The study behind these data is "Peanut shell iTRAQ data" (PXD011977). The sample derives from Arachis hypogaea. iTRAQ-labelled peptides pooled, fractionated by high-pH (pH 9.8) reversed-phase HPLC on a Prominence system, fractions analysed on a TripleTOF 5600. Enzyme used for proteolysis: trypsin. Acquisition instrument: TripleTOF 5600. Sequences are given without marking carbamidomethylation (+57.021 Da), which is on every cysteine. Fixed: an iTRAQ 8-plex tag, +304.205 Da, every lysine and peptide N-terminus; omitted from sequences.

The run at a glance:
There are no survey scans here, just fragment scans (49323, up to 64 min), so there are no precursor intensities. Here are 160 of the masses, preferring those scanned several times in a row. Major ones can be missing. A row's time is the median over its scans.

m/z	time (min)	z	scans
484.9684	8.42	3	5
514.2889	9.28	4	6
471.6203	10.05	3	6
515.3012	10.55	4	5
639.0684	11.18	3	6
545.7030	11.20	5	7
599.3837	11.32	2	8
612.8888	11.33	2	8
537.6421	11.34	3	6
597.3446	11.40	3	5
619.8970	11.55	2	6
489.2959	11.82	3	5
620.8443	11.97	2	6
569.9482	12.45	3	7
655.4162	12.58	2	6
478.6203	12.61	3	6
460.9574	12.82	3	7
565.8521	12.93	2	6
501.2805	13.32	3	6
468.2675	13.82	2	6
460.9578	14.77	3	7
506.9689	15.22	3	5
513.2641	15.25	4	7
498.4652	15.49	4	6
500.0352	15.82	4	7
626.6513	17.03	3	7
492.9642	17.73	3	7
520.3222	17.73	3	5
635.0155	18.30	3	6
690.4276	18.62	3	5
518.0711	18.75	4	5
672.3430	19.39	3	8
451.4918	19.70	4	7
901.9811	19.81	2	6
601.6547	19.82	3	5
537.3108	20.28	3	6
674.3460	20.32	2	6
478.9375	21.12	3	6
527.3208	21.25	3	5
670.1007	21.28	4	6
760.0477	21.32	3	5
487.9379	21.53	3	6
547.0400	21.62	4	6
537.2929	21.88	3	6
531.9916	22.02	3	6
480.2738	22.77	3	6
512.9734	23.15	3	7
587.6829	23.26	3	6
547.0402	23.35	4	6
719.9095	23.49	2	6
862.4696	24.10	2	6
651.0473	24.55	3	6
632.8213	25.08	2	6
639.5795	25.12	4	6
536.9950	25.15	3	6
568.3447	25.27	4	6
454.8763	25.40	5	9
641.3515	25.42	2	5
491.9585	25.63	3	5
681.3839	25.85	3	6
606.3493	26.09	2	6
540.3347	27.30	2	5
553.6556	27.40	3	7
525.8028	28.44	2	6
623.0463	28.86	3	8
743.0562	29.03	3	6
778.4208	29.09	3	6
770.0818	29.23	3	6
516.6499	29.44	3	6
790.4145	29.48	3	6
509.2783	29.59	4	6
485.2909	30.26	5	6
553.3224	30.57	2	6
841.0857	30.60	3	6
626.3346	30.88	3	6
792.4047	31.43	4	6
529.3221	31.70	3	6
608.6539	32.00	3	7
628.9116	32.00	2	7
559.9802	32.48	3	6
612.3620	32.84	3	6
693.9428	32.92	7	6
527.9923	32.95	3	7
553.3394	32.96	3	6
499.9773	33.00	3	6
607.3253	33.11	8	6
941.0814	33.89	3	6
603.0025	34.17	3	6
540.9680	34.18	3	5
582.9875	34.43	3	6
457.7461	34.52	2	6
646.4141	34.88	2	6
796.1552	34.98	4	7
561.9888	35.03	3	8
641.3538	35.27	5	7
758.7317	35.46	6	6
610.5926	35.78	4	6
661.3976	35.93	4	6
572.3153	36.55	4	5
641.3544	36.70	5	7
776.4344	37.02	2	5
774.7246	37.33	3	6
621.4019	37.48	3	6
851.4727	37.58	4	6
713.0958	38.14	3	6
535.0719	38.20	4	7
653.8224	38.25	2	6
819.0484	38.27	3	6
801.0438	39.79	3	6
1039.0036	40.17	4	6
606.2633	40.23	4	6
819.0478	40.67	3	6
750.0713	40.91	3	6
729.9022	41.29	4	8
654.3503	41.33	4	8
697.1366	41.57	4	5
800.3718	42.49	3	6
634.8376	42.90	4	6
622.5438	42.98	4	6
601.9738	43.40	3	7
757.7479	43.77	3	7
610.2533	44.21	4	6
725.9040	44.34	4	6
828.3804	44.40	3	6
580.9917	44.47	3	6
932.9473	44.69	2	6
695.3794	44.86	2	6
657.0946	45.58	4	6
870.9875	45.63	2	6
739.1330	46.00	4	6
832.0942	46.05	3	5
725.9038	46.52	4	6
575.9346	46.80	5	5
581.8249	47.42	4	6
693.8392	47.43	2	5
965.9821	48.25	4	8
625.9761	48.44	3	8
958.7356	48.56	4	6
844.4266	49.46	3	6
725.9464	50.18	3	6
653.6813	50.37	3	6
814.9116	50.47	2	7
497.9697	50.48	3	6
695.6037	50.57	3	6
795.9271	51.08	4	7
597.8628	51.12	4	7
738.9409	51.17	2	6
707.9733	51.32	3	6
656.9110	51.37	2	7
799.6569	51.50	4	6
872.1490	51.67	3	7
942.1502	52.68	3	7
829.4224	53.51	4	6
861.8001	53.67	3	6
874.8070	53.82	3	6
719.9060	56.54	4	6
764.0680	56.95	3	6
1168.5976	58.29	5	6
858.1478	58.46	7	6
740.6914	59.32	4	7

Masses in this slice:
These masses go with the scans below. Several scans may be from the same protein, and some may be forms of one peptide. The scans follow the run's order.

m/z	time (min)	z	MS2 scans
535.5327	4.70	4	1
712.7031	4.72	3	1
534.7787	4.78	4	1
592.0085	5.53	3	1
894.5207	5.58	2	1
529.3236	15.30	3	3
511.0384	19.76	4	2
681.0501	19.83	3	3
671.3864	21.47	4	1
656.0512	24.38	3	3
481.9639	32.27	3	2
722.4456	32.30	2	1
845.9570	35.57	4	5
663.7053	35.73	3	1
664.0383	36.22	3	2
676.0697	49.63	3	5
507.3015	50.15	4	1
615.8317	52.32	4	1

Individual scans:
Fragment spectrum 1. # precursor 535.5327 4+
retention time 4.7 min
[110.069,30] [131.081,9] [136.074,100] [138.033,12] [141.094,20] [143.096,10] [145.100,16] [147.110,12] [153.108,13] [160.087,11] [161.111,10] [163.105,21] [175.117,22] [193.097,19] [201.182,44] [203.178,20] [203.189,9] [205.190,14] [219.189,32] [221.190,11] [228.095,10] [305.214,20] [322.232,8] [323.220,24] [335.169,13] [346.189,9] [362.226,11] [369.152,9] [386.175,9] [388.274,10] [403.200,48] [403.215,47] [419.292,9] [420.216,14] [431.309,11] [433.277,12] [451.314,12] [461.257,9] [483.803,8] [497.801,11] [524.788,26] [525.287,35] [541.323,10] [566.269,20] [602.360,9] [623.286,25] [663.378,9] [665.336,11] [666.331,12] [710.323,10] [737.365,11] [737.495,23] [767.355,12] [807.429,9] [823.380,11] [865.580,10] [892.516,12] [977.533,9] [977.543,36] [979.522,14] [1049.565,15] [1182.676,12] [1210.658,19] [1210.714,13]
Top candidate: RSDSGLGAPPASASASASSR as its M+3 isotope
Posterior probability: 30%
Lower-ranked matches: nothing close
Peak labels:
175.117	y1
305.214	intact tag
403.200	y4-NH3
420.216	y4
524.788	b8²⁺
525.287	b8²⁺ iso1
663.378	b3
665.336	y15²⁺
737.365	y17²⁺
807.429	b5
823.380	y9
977.533	b7

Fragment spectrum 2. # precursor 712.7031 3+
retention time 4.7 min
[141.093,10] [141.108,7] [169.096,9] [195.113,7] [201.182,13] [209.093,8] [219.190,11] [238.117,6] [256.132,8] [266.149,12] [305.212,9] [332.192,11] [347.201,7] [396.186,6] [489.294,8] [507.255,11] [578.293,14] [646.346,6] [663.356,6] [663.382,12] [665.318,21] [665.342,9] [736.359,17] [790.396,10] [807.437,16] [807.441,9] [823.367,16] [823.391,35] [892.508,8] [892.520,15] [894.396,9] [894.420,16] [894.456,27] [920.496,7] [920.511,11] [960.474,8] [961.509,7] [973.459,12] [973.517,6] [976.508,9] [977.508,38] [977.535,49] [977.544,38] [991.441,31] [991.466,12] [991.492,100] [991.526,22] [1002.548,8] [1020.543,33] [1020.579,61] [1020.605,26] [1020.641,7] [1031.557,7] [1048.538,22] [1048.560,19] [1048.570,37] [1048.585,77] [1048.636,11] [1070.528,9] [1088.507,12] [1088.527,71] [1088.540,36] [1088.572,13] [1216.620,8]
Top candidate: RSDSGLGAPPASASASASSR
Posterior probability: 99%
Lower-ranked matches: nothing close
Peak labels:
169.096	int AP
195.113	int PP
238.117	int PAS-H2O
256.132	int PAS
266.149	int APP
305.212	intact tag
332.192	b3²⁺
507.255	y5
578.293	y6
646.346	b3-NH3
663.382	b3
665.318	y7
665.342	y15²⁺
736.359	y8
790.396	b5-NH3
807.437	b5
823.391	y9
892.520	a6
894.420	y10
894.456	b17²⁺
920.511	b6
973.459	y11-H2O
977.535	b7
991.492	y11
1020.579	a8
1031.557	b8-NH3
1048.570	b8
1070.528	y12-H2O
1088.527	y12

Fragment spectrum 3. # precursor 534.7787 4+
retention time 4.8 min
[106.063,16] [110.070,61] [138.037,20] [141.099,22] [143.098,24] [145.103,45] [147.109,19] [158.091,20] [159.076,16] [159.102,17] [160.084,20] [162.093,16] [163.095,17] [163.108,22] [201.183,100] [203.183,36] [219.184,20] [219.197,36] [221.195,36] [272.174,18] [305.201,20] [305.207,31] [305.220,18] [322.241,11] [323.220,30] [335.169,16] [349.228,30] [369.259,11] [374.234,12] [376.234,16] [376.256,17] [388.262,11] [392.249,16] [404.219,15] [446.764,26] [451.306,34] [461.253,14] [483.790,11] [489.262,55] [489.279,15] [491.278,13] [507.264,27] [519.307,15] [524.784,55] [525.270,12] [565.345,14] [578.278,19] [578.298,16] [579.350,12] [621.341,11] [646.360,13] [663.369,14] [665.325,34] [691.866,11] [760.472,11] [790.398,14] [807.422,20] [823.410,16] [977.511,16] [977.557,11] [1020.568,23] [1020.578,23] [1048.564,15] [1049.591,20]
Same neutral mass as scan 2, in a different charge state and at about the same time. Shared peaks include that scan's b3, b5, b8, y6 and y7.
Top candidate: RSDSGLGAPPASASASASSR
Posterior probability: 90%
Lower-ranked matches: nothing close
Peak labels:
158.091	y1-NH3
404.219	b5²⁺
489.262	b7²⁺
524.784	b8²⁺
578.298	y6
663.369	b3
665.325	y7
691.866	b12-H2O²⁺
790.398	b5-NH3
807.422	b5
977.511	b7
1020.568	a8
1048.564	b8

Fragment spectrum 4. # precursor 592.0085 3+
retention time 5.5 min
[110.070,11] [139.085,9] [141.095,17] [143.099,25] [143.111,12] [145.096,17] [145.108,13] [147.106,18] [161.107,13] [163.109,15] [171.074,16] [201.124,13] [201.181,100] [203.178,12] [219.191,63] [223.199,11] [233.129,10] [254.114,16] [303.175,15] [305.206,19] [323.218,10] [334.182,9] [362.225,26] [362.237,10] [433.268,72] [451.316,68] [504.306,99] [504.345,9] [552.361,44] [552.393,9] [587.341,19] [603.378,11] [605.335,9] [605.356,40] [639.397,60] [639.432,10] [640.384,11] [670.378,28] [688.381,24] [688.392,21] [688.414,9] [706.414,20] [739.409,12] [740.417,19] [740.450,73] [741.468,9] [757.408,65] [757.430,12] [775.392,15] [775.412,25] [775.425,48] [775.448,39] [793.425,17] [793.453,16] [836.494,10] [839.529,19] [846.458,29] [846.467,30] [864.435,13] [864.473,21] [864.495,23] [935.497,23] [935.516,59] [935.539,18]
Top candidate: GAATTSAAVTSTK
Posterior probability: 99%
Lower-ranked matches: nothing close
Peak labels:
201.124	int VT
362.237	b1
433.268	b2
451.316	y1
504.306	b3
552.361	y2
587.341	b4-H2O
605.356	b4
639.397	y3
688.392	b5-H2O
706.414	b5
740.450	y4
775.425	b6-H2O
793.425	b6
839.529	y5
846.458	b7-H2O
864.473	b7
935.516	b8

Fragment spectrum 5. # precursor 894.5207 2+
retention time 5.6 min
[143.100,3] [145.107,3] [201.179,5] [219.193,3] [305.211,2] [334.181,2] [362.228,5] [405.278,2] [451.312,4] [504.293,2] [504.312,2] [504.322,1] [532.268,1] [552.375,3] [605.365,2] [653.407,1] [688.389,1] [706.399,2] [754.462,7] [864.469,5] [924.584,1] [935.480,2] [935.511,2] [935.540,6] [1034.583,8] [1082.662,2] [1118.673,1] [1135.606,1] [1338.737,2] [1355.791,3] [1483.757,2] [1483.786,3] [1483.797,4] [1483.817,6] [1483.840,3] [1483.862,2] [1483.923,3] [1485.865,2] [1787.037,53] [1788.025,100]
Top candidate: GAATTSAAVTTTK
Posterior probability: 99%
Lower-ranked matches: nothing close
Peak labels:
305.211	intact tag
362.228	b1
405.278	a2
451.312	y1
504.312	b3
552.375	y2
605.365	b4
653.407	y3
688.389	b5-H2O
706.399	b5
754.462	y4
864.469	b7
924.584	y6
935.511	b8
1034.583	b9
1135.606	b10
1338.737	y11-NH3
1355.791	y11
1788.025	precursor

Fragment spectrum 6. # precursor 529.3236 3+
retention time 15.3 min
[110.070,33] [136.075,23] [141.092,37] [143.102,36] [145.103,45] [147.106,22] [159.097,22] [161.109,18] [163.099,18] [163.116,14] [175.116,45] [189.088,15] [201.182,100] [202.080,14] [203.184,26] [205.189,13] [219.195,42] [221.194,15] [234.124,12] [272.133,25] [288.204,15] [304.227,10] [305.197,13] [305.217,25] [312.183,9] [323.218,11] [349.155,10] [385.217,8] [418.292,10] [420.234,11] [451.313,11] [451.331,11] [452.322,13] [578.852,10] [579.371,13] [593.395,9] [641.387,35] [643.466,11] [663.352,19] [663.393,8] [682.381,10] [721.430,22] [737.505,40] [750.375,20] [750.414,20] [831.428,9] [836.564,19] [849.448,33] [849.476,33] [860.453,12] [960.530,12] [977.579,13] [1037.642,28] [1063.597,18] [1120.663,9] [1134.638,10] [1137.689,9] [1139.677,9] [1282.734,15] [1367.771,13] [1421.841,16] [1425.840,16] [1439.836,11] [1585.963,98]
Top candidate: KVSNFLNR
Posterior probability: 99%
Lower-ranked matches: nothing close
Peak labels:
175.116	y1
272.133	y2-NH3
385.217	y3-NH3
663.352	y5
737.505	b1
750.375	y6
831.428	y7-H2O
836.564	b2
849.448	y7
1037.642	b4

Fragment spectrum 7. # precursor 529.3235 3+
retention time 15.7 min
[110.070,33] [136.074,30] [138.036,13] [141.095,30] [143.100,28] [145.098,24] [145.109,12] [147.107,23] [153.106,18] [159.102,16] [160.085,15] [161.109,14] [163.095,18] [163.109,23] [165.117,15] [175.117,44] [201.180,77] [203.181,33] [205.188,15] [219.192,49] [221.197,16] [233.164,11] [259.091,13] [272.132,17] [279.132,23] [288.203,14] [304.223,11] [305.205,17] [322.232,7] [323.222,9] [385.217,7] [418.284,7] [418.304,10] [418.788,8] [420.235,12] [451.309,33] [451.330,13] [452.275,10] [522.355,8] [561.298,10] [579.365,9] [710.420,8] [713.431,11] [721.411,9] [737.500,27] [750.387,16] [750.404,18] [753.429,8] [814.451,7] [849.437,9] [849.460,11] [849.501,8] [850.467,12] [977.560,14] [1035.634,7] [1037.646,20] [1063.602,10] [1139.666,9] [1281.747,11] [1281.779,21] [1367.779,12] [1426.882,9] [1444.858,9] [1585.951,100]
Same precursor as scan 6 and at about the same time. Shared peaks include that scan's b1, b4, y1, y6 and y7.
Top candidate: KVSNFLNR
Posterior probability: 90%
Lower-ranked matches: nothing close
Peak labels:
175.117	y1
272.132	y2-NH3
385.217	y3-NH3
418.788	b2²⁺
737.500	b1
750.387	y6
849.460	y7
1037.646	b4
1585.951	precursor

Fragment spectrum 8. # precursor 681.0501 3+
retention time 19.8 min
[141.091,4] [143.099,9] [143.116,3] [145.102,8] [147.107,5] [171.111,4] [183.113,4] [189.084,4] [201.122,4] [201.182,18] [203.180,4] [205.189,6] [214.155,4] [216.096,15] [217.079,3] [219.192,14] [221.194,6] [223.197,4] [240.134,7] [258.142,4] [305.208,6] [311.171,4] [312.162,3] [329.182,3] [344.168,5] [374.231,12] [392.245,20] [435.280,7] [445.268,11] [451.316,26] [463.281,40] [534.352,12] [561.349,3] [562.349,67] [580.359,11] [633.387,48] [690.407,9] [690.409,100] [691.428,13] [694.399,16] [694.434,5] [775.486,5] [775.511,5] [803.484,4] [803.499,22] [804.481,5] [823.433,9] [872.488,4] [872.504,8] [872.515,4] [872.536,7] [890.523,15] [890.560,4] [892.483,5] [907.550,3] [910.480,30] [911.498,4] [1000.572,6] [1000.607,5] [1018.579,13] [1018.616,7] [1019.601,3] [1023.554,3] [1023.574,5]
Top candidate: SAVAGLSQISENEK
Posterior probability: 99%
Lower-ranked matches: nothing close
Peak labels:
143.116	int AV-CO
171.111	int AV
183.113	int LS-H2O
201.122	int LS
216.096	int SQ
240.134	int GLS-H2O
258.142	int GLS
311.171	int LSQ-H2O
329.182	int LSQ
392.245	b1
435.280	a2
445.268	b2-H2O
451.316	y1
463.281	b2
534.352	a3
562.349	b3
580.359	y2
633.387	b4
690.409	b5
694.399	y3
803.499	b6
872.515	b7-H2O
890.523	b7
910.480	y5
1000.572	b8-H2O
1018.579	b8
1023.554	y6

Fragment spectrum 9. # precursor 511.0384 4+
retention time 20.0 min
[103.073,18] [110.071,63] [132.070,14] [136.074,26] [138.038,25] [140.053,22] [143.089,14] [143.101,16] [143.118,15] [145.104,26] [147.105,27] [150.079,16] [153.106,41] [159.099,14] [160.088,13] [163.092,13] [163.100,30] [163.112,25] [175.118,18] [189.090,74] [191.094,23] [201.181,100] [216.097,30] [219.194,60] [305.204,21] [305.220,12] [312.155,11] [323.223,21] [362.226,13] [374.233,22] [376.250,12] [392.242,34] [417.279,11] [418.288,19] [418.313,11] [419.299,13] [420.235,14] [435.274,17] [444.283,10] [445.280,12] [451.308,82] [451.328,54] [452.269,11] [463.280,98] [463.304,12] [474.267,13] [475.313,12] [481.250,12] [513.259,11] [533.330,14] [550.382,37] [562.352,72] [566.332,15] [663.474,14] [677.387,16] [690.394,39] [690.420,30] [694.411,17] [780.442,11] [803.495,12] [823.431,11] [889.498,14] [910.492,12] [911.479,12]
The same neutral mass as scan 8, at another charge and at about the same time. Recurring here: that scan's b1, b2, b3, b5, b6, y3 and y5.
Top candidate: SAVAGLSQISENEK
Posterior probability: 99%
Lower-ranked matches: nothing close
Peak labels:
392.242	b1
463.280	b2
562.352	b3
677.387	y3-NH3
690.420	b5
694.411	y3
803.495	b6
823.431	y4
910.492	y5

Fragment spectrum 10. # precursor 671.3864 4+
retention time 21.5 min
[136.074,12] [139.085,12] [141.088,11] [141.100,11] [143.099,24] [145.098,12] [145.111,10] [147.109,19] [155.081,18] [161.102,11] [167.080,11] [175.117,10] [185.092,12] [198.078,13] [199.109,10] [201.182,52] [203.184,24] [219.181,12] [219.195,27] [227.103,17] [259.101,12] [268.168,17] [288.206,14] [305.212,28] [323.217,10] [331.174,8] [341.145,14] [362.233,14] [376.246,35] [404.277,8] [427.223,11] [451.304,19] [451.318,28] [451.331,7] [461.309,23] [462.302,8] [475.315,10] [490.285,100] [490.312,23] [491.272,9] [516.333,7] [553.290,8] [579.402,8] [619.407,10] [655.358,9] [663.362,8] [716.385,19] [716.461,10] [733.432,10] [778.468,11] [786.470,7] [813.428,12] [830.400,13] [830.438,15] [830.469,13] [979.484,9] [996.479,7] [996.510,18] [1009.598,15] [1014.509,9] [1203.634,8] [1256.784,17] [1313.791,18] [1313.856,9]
Top candidate: ANPENPSIELGPEFKK
Posterior probability: 99%
Lower-ranked matches: nothing close
Peak labels:
305.212	intact tag
341.145	int NPE
376.246	b1
451.318	y1
462.302	a2
490.285	b2
716.385	b4
778.468	y8²⁺
830.438	b5
996.510	b7-H2O
1014.509	b7
1256.784	y5
1313.791	y6

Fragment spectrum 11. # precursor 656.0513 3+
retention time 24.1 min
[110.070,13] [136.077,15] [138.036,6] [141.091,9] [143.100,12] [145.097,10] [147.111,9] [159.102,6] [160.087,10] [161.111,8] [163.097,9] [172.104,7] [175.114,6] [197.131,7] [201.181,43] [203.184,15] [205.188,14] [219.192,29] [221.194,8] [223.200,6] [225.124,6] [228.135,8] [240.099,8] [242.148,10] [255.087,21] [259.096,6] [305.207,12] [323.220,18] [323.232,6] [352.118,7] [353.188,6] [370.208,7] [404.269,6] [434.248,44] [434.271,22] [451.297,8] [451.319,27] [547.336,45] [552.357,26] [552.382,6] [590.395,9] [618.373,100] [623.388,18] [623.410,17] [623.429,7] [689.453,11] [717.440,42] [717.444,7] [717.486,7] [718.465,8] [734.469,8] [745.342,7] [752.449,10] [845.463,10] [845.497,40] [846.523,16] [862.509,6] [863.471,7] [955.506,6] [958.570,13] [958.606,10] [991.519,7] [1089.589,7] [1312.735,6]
Top candidate: ELAVQIQQEATK
Posterior probability: 99%
Lower-ranked matches: nothing close
Peak labels:
370.208	int QIQ
434.248	b1
451.319	y1
547.336	b2
552.357	y2
618.373	b3
623.410	y3
717.444	b4
752.449	y4
845.497	b5
862.509	y5-H2O
863.471	y5-NH3
958.570	b6
991.519	y6-NH3

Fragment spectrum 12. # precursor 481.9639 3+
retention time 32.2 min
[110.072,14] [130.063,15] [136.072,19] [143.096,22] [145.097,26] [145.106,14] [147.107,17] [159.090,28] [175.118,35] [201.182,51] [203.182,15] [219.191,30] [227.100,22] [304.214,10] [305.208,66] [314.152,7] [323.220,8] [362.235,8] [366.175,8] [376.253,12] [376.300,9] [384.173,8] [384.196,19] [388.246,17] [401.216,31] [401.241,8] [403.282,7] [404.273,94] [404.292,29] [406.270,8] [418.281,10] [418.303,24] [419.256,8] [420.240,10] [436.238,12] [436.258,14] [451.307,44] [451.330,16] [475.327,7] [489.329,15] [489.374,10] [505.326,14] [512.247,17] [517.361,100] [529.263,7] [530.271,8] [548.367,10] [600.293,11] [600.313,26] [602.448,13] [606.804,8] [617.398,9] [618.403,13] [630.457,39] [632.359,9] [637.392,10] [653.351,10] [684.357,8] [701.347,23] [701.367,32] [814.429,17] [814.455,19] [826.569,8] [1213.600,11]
Top candidate: VLLLTAQPER
Posterior probability: 99%
Lower-ranked matches: nothing close
Peak labels:
175.118	y1
401.216	y3
404.273	b1
489.374	a2
512.247	y4-NH3
517.361	b2
529.263	y4
600.313	y5
602.448	a3
630.457	b3
701.367	y6
814.455	y7
826.569	b5-H2O

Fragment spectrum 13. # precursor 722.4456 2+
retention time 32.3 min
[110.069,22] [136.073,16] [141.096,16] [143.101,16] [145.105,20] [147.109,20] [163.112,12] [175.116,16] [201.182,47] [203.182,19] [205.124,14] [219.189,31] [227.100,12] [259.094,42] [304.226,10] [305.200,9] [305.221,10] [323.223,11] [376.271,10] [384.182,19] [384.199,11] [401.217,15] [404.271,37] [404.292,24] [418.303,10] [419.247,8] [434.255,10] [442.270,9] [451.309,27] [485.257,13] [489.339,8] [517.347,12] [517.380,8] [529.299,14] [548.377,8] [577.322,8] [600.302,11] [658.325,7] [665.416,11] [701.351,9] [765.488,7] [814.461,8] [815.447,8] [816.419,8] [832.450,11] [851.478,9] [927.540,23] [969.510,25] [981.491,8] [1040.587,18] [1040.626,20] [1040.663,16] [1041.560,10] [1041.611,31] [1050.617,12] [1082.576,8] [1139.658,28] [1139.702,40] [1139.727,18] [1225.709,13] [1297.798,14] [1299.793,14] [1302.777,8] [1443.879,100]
The same neutral mass as scan 12, in a different charge state and at about the same time. Shared peaks include scan 12's y1, y3, y5 and y6.
Top candidate: VLLLTAQPER
Posterior probability: 90%
Lower-ranked matches: nothing close
Peak labels:
175.116	y1
384.182	y3-NH3
401.217	y3
600.302	y5
701.351	y6
927.540	y8
1040.626	y9
1443.879	precursor

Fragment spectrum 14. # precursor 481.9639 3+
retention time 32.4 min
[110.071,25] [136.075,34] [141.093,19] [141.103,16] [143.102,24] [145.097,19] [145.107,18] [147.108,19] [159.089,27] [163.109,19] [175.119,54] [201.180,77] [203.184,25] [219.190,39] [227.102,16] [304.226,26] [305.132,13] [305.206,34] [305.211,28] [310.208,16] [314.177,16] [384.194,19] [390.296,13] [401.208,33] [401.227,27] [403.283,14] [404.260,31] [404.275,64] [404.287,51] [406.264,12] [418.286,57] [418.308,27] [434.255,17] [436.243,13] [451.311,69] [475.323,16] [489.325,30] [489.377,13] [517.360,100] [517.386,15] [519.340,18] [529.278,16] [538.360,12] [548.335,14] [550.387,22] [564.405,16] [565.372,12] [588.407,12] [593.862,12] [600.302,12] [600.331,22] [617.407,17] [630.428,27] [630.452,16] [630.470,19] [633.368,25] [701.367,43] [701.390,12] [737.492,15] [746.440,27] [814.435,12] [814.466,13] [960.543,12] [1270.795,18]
Same precursor as scan 12 and at about the same time. The peaks in common include that scan's b1, b2, b3, y1, y3, y5, y6 and y7.
Top candidate: VLLLTAQPER
Posterior probability: 99%
Lower-ranked matches: nothing close
Peak labels:
175.119	y1
305.211	intact tag
384.194	y3-NH3
401.208	y3
404.275	b1
489.377	a2
517.360	b2
529.278	y4
600.302	y5
630.452	b3
701.367	y6
814.435	y7

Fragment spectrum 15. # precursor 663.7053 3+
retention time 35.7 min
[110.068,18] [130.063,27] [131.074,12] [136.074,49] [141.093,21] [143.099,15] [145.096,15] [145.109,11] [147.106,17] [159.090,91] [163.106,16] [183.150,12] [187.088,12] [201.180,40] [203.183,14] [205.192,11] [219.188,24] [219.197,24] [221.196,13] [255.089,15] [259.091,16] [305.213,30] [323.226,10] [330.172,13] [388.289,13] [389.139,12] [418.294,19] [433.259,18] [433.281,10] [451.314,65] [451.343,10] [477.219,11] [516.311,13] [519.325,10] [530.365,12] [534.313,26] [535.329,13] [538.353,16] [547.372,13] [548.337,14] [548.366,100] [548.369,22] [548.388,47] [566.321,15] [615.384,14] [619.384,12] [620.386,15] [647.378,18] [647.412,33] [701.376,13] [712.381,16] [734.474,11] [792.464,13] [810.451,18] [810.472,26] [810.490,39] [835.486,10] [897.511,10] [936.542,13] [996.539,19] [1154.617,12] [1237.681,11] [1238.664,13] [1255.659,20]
Top candidate: QTLYWSATWPK
Posterior probability: 99%
Lower-ranked matches: nothing close
Peak labels:
136.074	Y immonium
159.090	W immonium
305.213	intact tag
451.314	y1
516.311	b2-H2O
534.313	b2
548.369	y2
647.412	b3
792.464	b4-H2O
810.472	b4
835.486	y4
996.539	b5
1154.617	b7
1255.659	b8

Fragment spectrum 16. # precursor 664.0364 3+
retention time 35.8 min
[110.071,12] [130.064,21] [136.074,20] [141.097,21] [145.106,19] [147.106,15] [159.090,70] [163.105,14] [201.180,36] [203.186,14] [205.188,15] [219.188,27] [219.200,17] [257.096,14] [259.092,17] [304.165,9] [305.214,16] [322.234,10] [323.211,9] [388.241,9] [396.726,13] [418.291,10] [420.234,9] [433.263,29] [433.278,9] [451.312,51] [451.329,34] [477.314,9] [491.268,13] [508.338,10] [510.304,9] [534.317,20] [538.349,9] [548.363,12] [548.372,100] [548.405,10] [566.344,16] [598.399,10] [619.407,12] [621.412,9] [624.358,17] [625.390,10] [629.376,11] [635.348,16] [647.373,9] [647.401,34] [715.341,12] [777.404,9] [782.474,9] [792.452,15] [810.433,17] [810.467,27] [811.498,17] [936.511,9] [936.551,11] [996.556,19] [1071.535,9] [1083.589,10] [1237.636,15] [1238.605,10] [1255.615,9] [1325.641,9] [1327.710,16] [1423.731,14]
Top candidate: QTLYWSATWPK as its M+1 isotope
Posterior probability: 99%
Lower-ranked matches: nothing close
Peak labels:
136.074	Y immonium
159.090	W immonium
305.214	intact tag
433.278	b1
451.312	y1
534.317	b2
548.372	y2
619.407	a3
647.401	b3
782.474	a4
792.452	b4-H2O
810.467	b4
996.556	b5
1083.589	b6
1237.636	b8-H2O
1423.731	b9-H2O

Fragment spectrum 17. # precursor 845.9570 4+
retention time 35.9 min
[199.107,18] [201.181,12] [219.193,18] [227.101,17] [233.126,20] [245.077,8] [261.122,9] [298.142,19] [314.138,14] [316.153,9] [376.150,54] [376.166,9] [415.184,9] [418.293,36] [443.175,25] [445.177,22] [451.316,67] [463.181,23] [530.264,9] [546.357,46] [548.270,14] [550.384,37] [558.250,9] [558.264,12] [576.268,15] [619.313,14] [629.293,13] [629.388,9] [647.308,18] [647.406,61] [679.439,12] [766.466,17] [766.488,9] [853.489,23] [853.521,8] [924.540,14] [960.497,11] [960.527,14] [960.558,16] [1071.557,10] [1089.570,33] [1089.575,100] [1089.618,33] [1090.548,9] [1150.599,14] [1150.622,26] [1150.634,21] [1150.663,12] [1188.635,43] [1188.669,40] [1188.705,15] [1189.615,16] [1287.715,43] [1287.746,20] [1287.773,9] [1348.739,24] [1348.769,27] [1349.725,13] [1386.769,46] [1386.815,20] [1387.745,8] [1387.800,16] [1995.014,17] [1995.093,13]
Top candidate: IQTPTDEVVVPYDSLAPTPEASSEVK
Posterior probability: 99%
Lower-ranked matches: nothing close
Peak labels:
199.107	int TP
227.101	int PE
233.126	int PY-CO
245.077	int DE
261.122	int PY
376.150	int PYD
415.184	int TPTD
418.293	b1
443.175	int PTDE
451.316	y1
463.181	int PYDS
546.357	b2
550.384	y2
576.268	int PYDSL
629.388	b3-H2O
647.406	b3
679.439	y3
766.466	y4
853.489	y5
924.540	y6
960.527	b6
1071.557	b7-H2O
1089.575	b7
1150.622	y8
1188.635	b8
1287.715	b9
1348.739	y10
1386.769	b10
1995.014	y16

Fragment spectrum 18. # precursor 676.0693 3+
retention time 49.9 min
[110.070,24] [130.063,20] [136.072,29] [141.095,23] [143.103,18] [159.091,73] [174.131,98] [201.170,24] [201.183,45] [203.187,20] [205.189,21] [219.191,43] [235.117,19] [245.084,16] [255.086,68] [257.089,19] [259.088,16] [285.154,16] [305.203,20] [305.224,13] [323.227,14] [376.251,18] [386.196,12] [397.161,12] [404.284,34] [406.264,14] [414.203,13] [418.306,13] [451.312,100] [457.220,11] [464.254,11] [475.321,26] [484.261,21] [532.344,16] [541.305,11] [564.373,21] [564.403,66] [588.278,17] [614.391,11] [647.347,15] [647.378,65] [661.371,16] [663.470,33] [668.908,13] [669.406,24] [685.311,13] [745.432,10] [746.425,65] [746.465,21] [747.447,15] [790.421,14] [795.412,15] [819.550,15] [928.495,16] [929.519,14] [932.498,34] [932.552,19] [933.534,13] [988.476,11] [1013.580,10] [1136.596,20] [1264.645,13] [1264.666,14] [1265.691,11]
Top candidate: VAGDVWFGAGVVLK
Posterior probability: 99%
Lower-ranked matches: nothing close
Peak labels:
159.091	W immonium
285.154	int GAGV
404.284	b1
451.312	y1
475.321	b2
532.344	b3
564.403	y2
647.378	b4
663.470	y3
746.425	b5
819.550	y5
932.498	b6
1136.596	b8
1264.666	b10

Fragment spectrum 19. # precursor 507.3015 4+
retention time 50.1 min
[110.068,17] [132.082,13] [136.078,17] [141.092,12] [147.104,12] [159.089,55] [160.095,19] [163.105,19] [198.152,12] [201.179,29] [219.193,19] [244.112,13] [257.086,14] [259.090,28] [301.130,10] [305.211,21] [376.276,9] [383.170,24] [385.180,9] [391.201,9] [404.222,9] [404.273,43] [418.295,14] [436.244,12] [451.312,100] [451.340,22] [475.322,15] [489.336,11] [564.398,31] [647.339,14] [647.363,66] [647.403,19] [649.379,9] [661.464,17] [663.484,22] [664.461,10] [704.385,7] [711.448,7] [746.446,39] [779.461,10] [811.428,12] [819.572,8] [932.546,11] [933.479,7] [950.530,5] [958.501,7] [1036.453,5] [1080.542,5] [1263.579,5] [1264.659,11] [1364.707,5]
Same neutral mass as scan 18, in a different charge state and at about the same time. The peaks in common include that scan's b1, b2, b4, b10, y1 and y2.
Top candidate: VAGDVWFGAGVVLK
Posterior probability: 99%
Lower-ranked matches: nothing close
Peak labels:
159.089	W immonium
305.211	intact tag
404.273	b1
451.312	y1
475.322	b2
564.398	y2
647.363	b4
746.446	b5
819.572	y5
1264.659	b10

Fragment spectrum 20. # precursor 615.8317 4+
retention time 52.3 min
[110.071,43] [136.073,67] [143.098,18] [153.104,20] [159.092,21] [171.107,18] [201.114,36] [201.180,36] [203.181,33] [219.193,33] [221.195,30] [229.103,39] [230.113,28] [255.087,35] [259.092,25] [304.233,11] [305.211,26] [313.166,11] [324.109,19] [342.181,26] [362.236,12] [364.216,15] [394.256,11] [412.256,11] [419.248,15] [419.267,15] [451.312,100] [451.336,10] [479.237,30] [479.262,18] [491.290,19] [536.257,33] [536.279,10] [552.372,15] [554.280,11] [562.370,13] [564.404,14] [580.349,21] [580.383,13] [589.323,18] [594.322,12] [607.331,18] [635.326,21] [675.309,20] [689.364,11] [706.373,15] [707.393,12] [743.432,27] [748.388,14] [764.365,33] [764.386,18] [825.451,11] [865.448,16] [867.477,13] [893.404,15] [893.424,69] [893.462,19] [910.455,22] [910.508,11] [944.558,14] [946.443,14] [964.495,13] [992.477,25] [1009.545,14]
Top candidate: WSQFGVPMLISAGDDTK
Posterior probability: 40%
Lower-ranked matches: nothing close
Peak labels:
159.092	W immonium
305.211	intact tag
451.312	y1
491.290	b1
552.372	y2
689.364	b3-NH3
706.373	b3
893.462	b5-NH3
910.455	b5
1009.545	b6

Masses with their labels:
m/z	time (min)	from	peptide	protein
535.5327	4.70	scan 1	RSDSGLGAPPASASASASSR as its M+3 isotope (only a guess)	RNA helicase (A0A445BUS5), if the peptide is right
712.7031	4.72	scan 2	RSDSGLGAPPASASASASSR	RNA helicase (A0A445BUS5)
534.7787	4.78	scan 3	RSDSGLGAPPASASASASSR	RNA helicase (A0A445BUS5)
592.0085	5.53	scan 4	GAATTSAAVTSTK	Phospho-2-dehydro-3-deoxyheptonate aldolase (A0A444X0M0)
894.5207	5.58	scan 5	GAATTSAAVTTTK	a variant or close relative of Phospho-2-dehydro-3-deoxyheptonate aldolase (A0A444X0M0)
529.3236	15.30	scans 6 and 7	KVSNFLNR	UTP--glucose-1-phosphate uridylyltransferase (A0A445DQ58)
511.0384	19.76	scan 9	SAVAGLSQISENEK	UTP--glucose-1-phosphate uridylyltransferase (A0A445DQ58)
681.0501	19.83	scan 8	SAVAGLSQISENEK	UTP--glucose-1-phosphate uridylyltransferase (A0A445DQ58)
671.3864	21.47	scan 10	ANPENPSIELGPEFKK	UTP--glucose-1-phosphate uridylyltransferase (A0A445DQ58)
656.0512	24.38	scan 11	ELAVQIQQEATK	RNA helicase (A0A445BUS5)
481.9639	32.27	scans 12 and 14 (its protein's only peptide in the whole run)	VLLLTAQPER	SIS domain-containing protein (A0A444XW93) (rests on one peptide)
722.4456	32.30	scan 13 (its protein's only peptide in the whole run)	VLLLTAQPER	SIS domain-containing protein (A0A444XW93) (rests on one peptide)
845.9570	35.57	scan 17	IQTPTDEVVVPYDSLAPTPEASSEVK	UTP--glucose-1-phosphate uridylyltransferase (A0A445DQ58)
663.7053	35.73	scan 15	QTLYWSATWPK	RNA helicase (A0A445BUS5)
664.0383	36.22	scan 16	QTLYWSATWPK as its M+1 isotope	RNA helicase (A0A445BUS5)
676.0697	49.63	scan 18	VAGDVWFGAGVVLK	UTP--glucose-1-phosphate uridylyltransferase (A0A445DQ58)
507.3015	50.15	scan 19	VAGDVWFGAGVVLK	UTP--glucose-1-phosphate uridylyltransferase (A0A445DQ58)
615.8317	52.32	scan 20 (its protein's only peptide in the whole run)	WSQFGVPMLISAGDDTK (only a guess)	Uncharacterized protein (A0A444YW57), if the peptide is right (rests on one peptide)

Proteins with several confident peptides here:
- Scans 2, 3, 11, 15 and 16: 3 peptides of RNA helicase (Ahy_A08g038947, A0A445BUS5). These scans cover residues 71-90, 235-246 and 331-341 of its 554 residues. Scan 1 may belong here too.
- Scans 4 and 5: 2 peptides of Phospho-2-dehydro-3-deoxyheptonate aldolase (Ahy_B10g101915, A0A444X0M0) or of its close relatives.
- Scans 6, 7, 8, 9, 10, 17, 18 and 19: 5 peptides of UTP--glucose-1-phosphate uridylyltransferase (Ahy_A03g011249, A0A445DQ58). These scans cover residues 19-32, 55-80, 393-415 and 430-443 of its 475 residues.